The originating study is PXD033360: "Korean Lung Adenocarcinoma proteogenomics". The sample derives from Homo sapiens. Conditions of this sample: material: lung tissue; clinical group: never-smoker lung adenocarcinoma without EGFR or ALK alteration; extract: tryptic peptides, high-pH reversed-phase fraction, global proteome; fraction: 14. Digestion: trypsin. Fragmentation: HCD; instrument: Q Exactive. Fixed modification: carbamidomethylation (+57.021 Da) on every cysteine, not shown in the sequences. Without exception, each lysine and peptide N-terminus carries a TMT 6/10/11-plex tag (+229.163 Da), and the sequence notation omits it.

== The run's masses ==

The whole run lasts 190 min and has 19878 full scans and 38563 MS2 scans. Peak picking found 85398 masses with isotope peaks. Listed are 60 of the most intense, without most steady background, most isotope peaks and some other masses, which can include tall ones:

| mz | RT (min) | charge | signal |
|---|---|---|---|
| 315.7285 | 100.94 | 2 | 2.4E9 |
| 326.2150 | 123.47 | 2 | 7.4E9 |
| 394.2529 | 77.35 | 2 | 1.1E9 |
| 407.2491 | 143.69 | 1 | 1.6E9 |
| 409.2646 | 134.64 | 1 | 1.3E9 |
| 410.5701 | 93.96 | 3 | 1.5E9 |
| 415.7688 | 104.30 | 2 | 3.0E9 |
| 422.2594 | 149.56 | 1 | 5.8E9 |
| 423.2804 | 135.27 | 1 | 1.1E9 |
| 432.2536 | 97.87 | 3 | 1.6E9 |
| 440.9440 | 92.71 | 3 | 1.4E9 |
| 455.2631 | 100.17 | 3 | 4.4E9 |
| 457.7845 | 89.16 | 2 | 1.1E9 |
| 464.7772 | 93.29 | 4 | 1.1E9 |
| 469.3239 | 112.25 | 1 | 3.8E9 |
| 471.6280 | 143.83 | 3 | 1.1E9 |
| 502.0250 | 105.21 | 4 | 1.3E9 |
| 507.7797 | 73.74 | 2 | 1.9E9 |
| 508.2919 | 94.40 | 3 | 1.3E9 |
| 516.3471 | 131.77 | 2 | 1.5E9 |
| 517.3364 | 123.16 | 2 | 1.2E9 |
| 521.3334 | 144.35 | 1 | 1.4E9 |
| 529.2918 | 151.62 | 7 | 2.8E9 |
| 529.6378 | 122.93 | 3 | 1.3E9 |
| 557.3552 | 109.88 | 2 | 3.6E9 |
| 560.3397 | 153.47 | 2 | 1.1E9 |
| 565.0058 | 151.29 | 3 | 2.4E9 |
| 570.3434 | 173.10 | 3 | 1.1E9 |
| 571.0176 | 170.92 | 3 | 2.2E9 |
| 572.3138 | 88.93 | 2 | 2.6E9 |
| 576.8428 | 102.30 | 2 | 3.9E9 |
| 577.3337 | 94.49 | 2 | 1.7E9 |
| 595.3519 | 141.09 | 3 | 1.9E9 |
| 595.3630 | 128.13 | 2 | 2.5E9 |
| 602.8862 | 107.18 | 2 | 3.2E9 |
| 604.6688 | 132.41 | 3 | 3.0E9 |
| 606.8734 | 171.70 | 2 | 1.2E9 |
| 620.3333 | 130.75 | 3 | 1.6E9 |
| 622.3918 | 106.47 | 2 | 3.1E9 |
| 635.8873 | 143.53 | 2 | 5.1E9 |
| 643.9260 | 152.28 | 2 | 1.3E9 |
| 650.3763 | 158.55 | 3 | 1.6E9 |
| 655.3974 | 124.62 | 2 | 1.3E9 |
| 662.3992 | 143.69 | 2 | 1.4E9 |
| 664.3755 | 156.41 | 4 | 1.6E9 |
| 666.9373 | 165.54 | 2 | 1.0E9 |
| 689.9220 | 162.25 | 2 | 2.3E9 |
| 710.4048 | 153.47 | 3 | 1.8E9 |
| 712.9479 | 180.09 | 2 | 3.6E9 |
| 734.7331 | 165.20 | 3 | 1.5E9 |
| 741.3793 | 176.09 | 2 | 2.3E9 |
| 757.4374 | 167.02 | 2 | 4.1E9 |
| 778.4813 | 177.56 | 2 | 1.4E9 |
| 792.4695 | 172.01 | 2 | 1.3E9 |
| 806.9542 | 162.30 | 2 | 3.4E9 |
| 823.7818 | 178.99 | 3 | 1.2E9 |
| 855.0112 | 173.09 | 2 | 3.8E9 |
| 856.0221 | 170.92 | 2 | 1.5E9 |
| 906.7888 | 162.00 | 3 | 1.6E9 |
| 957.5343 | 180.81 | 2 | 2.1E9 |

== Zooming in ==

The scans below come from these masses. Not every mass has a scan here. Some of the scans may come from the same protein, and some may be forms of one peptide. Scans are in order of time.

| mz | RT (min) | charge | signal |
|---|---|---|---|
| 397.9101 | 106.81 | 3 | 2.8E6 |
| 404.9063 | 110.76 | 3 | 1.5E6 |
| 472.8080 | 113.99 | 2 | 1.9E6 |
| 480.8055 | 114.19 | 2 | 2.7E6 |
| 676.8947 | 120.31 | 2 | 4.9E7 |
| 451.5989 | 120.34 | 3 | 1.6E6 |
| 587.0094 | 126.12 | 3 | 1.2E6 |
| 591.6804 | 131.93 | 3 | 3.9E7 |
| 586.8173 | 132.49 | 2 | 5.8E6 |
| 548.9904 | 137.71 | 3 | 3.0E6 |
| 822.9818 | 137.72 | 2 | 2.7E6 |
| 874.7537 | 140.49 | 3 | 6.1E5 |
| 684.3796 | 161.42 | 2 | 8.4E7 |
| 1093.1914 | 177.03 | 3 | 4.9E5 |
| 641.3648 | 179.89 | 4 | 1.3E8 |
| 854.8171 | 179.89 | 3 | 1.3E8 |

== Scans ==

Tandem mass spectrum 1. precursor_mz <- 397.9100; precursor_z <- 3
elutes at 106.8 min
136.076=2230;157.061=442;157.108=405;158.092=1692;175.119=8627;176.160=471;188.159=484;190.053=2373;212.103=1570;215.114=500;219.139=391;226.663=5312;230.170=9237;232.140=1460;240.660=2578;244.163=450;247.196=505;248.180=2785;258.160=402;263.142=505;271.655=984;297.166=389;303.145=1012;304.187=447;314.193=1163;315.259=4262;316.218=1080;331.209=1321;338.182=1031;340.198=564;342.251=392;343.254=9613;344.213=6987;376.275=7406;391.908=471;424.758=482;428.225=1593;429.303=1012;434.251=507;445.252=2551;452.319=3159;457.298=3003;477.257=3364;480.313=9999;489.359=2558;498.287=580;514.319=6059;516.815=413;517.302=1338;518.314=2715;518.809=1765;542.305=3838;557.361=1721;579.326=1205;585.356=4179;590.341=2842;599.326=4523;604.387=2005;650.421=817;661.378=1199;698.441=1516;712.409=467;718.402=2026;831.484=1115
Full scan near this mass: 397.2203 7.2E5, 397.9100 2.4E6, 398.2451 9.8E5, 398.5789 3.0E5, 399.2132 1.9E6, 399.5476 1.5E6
Fragment matches: 175.119 = y1, 232.140 = y2, 331.209 = y3, 445.252 = y4, 542.305 = y5, 271.655 = y5^2, 599.326 = y6, 712.409 = y7, 343.254 = b1, 480.313 = b2, 240.660 = b2^2, 650.421 = b4, 157.108 = y1-H2O, 158.092 = y1-NH3, 215.114 = y2-NH3, 428.225 = y4-NH3, 263.142 = y5-NH3^2, 315.259 = a1, 452.319 = a2, 391.908 = parent-H2O^3, 230.170 = tag ion
Interpretation: LHLGPNVGR [99%]

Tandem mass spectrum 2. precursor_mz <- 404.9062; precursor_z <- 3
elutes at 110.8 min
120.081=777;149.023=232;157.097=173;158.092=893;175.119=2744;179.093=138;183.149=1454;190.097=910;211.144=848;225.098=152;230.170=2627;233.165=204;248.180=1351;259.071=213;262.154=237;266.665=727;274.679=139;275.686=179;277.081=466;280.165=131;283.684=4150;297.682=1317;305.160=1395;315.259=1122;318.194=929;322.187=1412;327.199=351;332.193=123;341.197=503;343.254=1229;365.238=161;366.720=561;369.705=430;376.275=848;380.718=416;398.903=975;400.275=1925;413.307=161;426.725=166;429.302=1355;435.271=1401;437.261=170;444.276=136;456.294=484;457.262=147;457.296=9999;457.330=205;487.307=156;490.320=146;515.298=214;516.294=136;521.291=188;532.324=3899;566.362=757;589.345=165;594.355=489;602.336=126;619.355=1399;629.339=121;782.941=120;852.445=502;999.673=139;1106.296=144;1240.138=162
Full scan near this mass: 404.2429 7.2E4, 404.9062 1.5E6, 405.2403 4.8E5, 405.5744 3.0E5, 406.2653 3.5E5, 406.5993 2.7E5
Fragment matches: 175.119 = y1, 322.187 = y2, 435.271 = y3, 532.324 = y4, 266.665 = y4^2, 619.355 = y5, 343.254 = b1, 400.275 = b2, 457.296 = b3, 594.355 = b4, 297.682 = b4^2, 341.197 = b5^2, 158.092 = y1-NH3, 305.160 = y2-NH3, 515.298 = y4-NH3, 369.705 = y6-H2O^2, 852.445 = y8-H2O, 426.725 = y8-H2O^2, 332.193 = b5-H2O^2, 380.718 = b6-H2O^2, 437.261 = b7-H2O^2, 315.259 = a1, 429.302 = a3, 566.362 = a4, 398.903 = parent-H2O^3, 183.149 = internal PI-CO, 211.144 = internal PI, 225.098 = internal HS, 120.081 = immonium F, 230.170 = tag ion
Interpretation: IGGHSPIFR [99%]

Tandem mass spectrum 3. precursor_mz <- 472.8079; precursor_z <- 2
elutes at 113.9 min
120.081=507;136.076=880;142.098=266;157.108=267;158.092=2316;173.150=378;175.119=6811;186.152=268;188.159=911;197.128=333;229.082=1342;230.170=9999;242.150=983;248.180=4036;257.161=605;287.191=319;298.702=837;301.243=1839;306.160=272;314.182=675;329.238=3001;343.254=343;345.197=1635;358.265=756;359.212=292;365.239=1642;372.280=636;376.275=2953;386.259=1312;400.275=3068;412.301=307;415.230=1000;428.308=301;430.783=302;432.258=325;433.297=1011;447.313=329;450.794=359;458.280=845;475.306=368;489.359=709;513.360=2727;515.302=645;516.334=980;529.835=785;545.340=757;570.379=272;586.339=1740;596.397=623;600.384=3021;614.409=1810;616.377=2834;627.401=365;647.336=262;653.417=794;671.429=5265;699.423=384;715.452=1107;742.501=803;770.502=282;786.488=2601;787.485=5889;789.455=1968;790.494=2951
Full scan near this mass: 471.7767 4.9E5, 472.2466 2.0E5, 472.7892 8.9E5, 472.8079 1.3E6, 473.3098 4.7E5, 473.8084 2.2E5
Fragment matches: 175.119 = y1, 432.258 = y4, 545.340 = y5, 616.377 = y6, 329.238 = b1, 400.275 = b2, 513.360 = b3, 614.409 = b4, 671.429 = b5, 770.502 = b6, 157.108 = y1-H2O, 158.092 = y1-NH3, 257.161 = y2-NH3, 314.182 = y3-NH3, 415.230 = y4-NH3, 596.397 = b4-H2O, 653.417 = b5-H2O, 301.243 = a1, 372.280 = a2, 742.501 = a6, 230.170 = tag ion
Interpretation: VALTGVR [90%]

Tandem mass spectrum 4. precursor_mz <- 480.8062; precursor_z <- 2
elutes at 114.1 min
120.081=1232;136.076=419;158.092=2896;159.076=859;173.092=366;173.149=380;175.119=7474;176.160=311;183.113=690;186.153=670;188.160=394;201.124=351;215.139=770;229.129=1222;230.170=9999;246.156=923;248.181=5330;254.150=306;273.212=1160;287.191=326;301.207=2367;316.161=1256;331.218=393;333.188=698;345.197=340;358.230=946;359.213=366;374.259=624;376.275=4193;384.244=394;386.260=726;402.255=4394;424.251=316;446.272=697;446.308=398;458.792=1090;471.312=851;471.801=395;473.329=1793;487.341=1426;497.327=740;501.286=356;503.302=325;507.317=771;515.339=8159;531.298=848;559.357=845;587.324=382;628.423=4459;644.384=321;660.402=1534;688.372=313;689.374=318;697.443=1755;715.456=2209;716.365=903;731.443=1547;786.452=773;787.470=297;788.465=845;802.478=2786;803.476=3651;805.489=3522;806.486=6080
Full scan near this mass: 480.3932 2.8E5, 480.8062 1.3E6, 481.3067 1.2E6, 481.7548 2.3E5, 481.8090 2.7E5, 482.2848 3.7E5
Fragment matches: 175.119 = y1, 246.156 = y2, 333.188 = y3, 446.272 = y4, 559.357 = y5, 660.402 = y6, 301.207 = b1, 402.255 = b2, 515.339 = b3, 628.423 = b4, 715.456 = b5, 158.092 = y1-NH3, 229.129 = y2-NH3, 316.161 = y3-NH3, 384.244 = b2-H2O, 497.327 = b3-H2O, 697.443 = b5-H2O, 273.212 = a1, 374.259 = a2, 487.341 = a3, 471.801 = parent-H2O^2, 159.076 = internal SA, 183.113 = internal LS-H2O, 201.124 = internal LS, 215.139 = internal TL, 230.170 = tag ion
Interpretation: ATLLSAR [99%]

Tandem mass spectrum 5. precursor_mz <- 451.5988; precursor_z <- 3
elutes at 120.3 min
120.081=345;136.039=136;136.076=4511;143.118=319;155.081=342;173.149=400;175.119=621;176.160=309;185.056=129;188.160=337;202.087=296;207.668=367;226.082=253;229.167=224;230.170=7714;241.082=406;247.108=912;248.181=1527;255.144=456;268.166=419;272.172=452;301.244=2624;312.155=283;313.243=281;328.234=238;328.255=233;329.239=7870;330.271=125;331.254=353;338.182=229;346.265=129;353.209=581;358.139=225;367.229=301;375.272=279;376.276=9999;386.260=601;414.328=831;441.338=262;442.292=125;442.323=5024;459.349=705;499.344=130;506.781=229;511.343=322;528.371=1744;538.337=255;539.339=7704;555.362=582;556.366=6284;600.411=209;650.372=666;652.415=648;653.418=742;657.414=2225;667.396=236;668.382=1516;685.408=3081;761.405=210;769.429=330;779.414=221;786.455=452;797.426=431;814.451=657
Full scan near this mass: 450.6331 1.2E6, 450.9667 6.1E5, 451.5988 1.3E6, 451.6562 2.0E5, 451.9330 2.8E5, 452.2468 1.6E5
Fragment matches: 376.276 = y1, 539.339 = y2, 668.382 = y3, 797.426 = y4, 329.239 = b1, 442.323 = b2, 556.366 = b3, 685.408 = b4, 814.451 = b5, 650.372 = y3-H2O, 779.414 = y4-H2O, 667.396 = b4-H2O, 301.244 = a1, 414.328 = a2, 528.371 = a3, 657.414 = a4, 786.455 = a5, 136.076 = immonium Y, 230.170 = tag ion
Interpretation: VINEEYK [99%]

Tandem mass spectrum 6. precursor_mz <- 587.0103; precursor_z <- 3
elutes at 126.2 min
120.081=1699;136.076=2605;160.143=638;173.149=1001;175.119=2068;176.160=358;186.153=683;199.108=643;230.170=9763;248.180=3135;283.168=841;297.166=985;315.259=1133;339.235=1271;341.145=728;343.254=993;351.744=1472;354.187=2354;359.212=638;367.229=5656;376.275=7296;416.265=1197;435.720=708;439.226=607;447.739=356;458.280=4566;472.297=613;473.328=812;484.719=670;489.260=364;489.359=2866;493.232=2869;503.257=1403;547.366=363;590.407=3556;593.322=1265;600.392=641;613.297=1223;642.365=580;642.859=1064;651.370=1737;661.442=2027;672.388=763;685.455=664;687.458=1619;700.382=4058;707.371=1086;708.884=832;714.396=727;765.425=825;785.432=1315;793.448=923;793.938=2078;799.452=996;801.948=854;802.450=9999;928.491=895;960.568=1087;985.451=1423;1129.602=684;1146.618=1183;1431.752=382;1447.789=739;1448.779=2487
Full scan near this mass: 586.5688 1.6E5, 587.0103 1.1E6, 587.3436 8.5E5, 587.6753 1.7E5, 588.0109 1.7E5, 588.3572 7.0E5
Fragment matches: 175.119 = y1, 351.744 = y4^2, 416.265 = y5^2, 960.568 = y6, 651.370 = y9^2, 708.884 = y10^2, 343.254 = b1, 458.280 = b2, 700.382 = b4, 799.452 = b5, 928.491 = b6, 685.455 = y4-NH3, 642.365 = y9-H2O^2, 642.859 = y9-NH3^2, 315.259 = a1, 672.388 = a4, 600.392 = internal ELK, 230.170 = tag ion
Interpretation: IDQNVEELKGR [99%]
Probably co-isolated: HPENYDLATLK [z=3] - 376.275 = y1, 489.359 = y2, 590.407 = y3, 593.322 = b3, 661.442 = y4, 707.371 = b4, 985.451 = b6

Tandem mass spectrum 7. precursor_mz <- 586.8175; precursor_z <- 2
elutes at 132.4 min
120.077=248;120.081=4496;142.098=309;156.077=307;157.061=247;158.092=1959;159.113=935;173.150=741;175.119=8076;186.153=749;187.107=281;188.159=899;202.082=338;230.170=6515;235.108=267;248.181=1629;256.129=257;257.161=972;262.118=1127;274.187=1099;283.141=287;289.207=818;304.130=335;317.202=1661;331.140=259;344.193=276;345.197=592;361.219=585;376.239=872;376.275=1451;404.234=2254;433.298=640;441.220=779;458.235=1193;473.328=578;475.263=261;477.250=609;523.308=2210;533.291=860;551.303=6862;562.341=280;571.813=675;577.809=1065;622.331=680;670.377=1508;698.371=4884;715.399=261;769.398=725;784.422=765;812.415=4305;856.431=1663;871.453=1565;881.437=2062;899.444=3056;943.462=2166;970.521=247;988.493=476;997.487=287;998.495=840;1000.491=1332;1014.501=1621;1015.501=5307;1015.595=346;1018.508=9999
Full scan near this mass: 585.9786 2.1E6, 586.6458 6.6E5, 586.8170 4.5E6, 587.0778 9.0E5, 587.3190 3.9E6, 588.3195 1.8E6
Fragment matches: 175.119 = y1, 274.187 = y2, 361.219 = y3, 475.263 = y4, 622.331 = y5, 769.398 = y6, 856.431 = y7, 317.202 = b1, 404.234 = b2, 551.303 = b3, 698.371 = b4, 812.415 = b5, 899.444 = b6, 158.092 = y1-NH3, 257.161 = y2-NH3, 344.193 = y3-NH3, 458.235 = y4-NH3, 533.291 = b3-H2O, 881.437 = b6-H2O, 289.207 = a1, 376.239 = a2, 523.308 = a3, 670.377 = a4, 784.422 = a5, 871.453 = a6, 577.809 = parent-H2O^2, 159.113 = internal SV-CO, 187.107 = internal SV, 202.082 = internal NS, 235.108 = internal SF, 262.118 = internal FN, 120.081 = immonium F, 230.170 = tag ion
Interpretation: SSFFNSVR [99%]

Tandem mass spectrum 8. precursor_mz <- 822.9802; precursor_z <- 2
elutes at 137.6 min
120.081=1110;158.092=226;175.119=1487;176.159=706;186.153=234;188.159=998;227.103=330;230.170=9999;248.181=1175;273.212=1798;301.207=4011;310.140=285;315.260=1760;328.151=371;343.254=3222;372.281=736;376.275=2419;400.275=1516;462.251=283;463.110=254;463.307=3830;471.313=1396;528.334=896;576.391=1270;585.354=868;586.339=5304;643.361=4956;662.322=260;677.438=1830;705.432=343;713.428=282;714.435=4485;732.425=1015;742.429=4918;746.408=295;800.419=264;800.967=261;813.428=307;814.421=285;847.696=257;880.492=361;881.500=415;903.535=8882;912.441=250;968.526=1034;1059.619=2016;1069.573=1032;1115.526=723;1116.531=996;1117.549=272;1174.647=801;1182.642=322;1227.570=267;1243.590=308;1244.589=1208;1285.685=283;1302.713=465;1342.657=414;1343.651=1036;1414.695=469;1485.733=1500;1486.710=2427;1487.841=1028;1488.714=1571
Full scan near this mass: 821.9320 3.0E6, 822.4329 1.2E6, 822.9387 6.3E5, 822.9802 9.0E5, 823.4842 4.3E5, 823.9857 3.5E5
Fragment matches: 376.275 = y1, 463.307 = y2, 576.391 = y3, 677.438 = y4, 903.535 = y6, 1059.619 = y8, 1174.647 = y9, 1302.713 = y10, 343.254 = b1, 471.313 = b2, 586.339 = b3, 643.361 = b4, 742.429 = b5, 968.526 = b7, 1069.573 = b8, 1285.685 = y10-NH3, 315.260 = a1, 714.435 = a5, 227.103 = internal PE, 310.140 = internal PET-H2O, 328.151 = internal PET, 230.170 = tag ion
Interpretation: LQDGVPETISK [99%]

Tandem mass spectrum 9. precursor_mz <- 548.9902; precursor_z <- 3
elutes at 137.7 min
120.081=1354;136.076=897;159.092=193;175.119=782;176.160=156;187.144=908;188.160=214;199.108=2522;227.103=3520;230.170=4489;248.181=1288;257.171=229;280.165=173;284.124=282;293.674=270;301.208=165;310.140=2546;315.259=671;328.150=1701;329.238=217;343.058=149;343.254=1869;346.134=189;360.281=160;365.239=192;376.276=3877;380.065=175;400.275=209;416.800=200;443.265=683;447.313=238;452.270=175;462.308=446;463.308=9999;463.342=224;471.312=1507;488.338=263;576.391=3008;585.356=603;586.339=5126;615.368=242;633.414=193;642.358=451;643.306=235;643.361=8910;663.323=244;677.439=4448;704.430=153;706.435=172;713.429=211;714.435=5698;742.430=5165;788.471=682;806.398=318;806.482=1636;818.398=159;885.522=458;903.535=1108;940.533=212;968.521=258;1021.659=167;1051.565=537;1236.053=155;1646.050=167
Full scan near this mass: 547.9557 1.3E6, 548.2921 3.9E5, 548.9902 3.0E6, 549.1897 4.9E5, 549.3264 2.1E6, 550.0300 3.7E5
The same neutral mass as scan 8, in a different charge state and at about the same time. Recurring here: scan 8's b4, b5, b7, y1, y2, y3, y4 and y6.
Fragment matches: 376.276 = y1, 463.308 = y2, 576.391 = y3, 677.439 = y4, 806.482 = y5, 903.535 = y6, 452.270 = y6^2, 343.254 = b1, 471.312 = b2, 586.339 = b3, 643.361 = b4, 742.430 = b5, 968.521 = b7, 788.471 = y5-H2O, 885.522 = y6-H2O, 443.265 = y6-H2O^2, 1051.565 = b8-H2O, 315.259 = a1, 615.368 = a4, 714.435 = a5, 940.533 = a7, 199.108 = internal PE-CO, 227.103 = internal PE, 310.140 = internal PET-H2O, 328.150 = internal PET, 230.170 = tag ion
Interpretation: LQDGVPETISK [99%]

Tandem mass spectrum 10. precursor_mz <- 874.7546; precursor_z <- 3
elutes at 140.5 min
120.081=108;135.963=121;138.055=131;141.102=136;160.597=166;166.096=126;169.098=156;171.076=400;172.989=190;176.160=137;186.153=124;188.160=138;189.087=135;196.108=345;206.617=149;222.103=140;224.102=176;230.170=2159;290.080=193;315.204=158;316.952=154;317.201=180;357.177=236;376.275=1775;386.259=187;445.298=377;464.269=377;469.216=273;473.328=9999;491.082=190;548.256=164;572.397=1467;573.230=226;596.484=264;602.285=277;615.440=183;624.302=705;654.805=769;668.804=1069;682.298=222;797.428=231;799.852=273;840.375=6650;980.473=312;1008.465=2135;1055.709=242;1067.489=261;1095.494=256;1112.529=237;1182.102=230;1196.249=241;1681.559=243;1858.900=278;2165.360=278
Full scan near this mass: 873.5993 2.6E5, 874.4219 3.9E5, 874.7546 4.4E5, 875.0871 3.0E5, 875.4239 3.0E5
Fragment matches: 376.275 = y1, 473.328 = y2, 572.397 = y3, 317.201 = b1, 464.269 = b2, 624.302 = b3, 840.375 = b5, 1008.465 = b7, 1095.494 = b8, 980.473 = a7, 141.102 = internal PA-CO, 169.098 = internal PA, 290.080 = internal CE, 120.081 = immonium F, 230.170 = tag ion
Interpretation: SFCTDPASM[Oxidation]ASFDCEVVPK [90%]

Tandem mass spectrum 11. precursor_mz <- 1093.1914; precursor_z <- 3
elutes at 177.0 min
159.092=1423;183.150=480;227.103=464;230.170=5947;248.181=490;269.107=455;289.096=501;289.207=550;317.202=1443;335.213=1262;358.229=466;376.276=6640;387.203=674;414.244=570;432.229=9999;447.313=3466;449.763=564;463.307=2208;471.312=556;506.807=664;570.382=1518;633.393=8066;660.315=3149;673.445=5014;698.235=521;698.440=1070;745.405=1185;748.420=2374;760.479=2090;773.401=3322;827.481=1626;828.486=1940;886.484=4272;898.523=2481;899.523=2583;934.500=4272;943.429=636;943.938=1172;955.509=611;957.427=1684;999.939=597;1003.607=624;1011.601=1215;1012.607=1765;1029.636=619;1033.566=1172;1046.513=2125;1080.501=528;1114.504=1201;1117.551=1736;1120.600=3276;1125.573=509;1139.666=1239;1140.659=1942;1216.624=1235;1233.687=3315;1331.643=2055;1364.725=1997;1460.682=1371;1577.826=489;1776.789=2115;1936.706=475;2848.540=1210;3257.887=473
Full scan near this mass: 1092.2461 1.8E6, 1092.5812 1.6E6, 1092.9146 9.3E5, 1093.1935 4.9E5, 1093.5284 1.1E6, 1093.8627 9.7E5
Fragment matches: 376.276 = y1, 447.313 = y2, 633.393 = y3, 748.420 = y4, 934.500 = y5, 1033.566 = y6, 1120.600 = y7, 1233.687 = y8, 1364.725 = y9, 317.202 = b1, 432.229 = b2, 660.315 = b5, 773.401 = b6, 886.484 = b7, 1046.513 = b8, 1117.551 = b9, 1216.624 = b10, 1331.643 = b11, 1460.682 = b12, 1776.789 = b15, 957.427 = b16^2, 1114.504 = b19-NH3^2, 289.207 = a1, 745.405 = a6, 269.107 = internal HM, 159.092 = immonium W, 230.170 = tag ion
Interpretation: SN[Deamidated]GGNLLCAVDESNDHMLSVWDWAK [98%]

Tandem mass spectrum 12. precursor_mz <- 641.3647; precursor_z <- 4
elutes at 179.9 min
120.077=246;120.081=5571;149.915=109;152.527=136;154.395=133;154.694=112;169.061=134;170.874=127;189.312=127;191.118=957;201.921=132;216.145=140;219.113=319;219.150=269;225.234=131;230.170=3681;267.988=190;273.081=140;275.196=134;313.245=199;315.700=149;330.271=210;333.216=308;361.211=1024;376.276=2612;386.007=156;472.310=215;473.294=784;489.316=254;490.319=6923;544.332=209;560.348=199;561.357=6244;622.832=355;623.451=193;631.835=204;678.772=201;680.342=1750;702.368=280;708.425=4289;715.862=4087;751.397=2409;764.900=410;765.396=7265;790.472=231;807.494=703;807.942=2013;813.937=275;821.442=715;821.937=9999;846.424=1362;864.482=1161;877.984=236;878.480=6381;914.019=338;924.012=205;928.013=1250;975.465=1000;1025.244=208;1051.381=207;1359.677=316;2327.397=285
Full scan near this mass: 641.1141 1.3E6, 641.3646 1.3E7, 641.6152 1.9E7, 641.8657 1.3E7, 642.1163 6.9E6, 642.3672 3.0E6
Fragment matches: 376.276 = y1, 490.319 = y2, 561.357 = y3, 708.425 = y4, 807.494 = y5, 361.211 = b1, 846.424 = b5, 975.465 = b6, 622.832 = b8^2, 1359.677 = b9, 680.342 = b9^2, 715.862 = b10^2, 765.396 = b11^2, 821.937 = b12^2, 878.480 = b13^2, 928.013 = b14^2, 472.310 = y2-H2O, 473.294 = y2-NH3, 544.332 = y3-NH3, 790.472 = y5-NH3, 333.216 = a1, 191.118 = internal FA-CO, 219.113 = internal FA, 120.081 = immonium F, 230.170 = tag ion
Interpretation: MLQEDELRDAVLLVFANK [99%]

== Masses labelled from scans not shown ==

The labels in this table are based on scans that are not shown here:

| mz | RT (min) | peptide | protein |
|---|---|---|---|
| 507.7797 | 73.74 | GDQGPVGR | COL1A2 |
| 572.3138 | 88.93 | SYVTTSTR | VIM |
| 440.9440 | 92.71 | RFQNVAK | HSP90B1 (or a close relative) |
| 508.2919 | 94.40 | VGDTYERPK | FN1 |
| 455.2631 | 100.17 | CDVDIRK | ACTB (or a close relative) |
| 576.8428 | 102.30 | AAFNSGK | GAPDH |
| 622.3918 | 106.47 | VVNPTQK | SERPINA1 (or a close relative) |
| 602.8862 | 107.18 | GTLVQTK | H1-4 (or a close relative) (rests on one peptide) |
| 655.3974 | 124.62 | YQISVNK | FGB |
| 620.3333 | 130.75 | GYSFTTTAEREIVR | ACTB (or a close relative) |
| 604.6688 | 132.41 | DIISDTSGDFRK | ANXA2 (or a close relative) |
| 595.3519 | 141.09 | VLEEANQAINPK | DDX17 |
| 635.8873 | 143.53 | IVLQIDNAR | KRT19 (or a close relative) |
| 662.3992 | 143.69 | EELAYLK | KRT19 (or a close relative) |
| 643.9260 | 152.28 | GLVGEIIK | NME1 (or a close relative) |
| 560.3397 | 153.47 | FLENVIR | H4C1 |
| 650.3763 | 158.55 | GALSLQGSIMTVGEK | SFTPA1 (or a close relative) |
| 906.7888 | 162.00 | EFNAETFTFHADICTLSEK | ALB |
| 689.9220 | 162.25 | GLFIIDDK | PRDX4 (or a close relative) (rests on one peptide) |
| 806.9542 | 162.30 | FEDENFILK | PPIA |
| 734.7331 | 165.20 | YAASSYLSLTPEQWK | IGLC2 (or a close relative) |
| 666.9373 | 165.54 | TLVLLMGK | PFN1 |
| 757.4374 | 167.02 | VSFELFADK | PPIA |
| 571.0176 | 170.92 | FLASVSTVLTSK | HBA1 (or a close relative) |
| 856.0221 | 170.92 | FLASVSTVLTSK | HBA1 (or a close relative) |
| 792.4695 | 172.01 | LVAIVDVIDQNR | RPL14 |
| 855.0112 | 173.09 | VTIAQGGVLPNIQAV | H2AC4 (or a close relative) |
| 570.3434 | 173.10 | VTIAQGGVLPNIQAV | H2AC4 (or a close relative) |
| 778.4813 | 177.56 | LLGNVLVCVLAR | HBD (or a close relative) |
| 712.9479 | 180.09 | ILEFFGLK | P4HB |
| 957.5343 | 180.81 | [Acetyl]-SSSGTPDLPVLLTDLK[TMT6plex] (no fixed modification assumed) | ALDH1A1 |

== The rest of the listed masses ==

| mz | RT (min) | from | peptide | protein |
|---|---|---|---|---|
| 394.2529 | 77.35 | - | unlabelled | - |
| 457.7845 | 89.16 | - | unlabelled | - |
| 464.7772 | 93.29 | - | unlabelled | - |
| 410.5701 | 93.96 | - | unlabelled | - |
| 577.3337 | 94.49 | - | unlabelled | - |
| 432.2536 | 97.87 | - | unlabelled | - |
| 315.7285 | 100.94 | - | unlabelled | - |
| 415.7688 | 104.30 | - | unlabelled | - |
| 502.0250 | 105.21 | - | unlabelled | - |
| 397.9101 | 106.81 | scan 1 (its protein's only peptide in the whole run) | LHLGPNVGR | SPPL3 (rests on one peptide) |
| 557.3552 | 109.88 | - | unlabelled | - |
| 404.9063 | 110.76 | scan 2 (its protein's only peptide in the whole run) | IGGHSPIFR | NFATC4 (rests on one peptide) |
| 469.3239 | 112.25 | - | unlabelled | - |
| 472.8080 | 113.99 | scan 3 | VALTGVR | PTPRJ |
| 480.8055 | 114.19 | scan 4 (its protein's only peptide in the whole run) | ATLLSAR | UBR5 (rests on one peptide) |
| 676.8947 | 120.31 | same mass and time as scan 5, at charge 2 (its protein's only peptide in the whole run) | VINEEYK | RBBP4 (or a close relative) (rests on one peptide) |
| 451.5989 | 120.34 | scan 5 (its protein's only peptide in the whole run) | VINEEYK | RBBP4 (or a close relative) (rests on one peptide) |
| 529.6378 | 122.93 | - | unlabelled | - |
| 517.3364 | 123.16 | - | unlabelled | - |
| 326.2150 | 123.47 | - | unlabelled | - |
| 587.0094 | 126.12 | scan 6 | IDQNVEELKGR | APOA4 |
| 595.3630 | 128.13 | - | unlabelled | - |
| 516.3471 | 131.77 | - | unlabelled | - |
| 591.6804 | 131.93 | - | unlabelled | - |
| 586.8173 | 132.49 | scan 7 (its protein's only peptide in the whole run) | SSFFNSVR | IFI44 (rests on one peptide) |
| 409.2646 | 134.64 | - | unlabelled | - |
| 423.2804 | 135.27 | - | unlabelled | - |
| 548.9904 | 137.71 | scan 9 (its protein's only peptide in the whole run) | LQDGVPETISK | ATP8B1 (or a close relative) (rests on one peptide) |
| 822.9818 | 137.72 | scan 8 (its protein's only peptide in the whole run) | LQDGVPETISK | ATP8B1 (or a close relative) (rests on one peptide) |
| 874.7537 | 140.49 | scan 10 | SFCTDPASM[Oxidation]ASFDCEVVPK | PTPRJ |
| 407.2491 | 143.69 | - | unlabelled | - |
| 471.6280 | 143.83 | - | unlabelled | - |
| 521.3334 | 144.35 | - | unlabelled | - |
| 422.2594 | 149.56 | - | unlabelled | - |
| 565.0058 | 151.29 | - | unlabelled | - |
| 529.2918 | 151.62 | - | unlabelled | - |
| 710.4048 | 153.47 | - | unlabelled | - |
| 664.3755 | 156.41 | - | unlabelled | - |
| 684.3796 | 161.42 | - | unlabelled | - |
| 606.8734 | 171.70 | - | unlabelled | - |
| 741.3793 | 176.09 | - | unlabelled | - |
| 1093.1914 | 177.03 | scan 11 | SN[Deamidated]GGNLLCAVDESNDHMLSVWDWAK | EML2 |
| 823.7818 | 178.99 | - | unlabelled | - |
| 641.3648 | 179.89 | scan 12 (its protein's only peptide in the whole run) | MLQEDELRDAVLLVFANK | ARF5 (rests on one peptide) |
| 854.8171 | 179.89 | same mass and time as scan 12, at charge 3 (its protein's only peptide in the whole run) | MLQEDELRDAVLLVFANK | ARF5 (rests on one peptide) |

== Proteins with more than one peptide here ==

- Scans 3 and 10: 2 peptides of Receptor-type tyrosine-protein phosphatase eta (PTPRJ, Q12913). These scans cover residues 215-221 and 714-732 of its 1337 residues.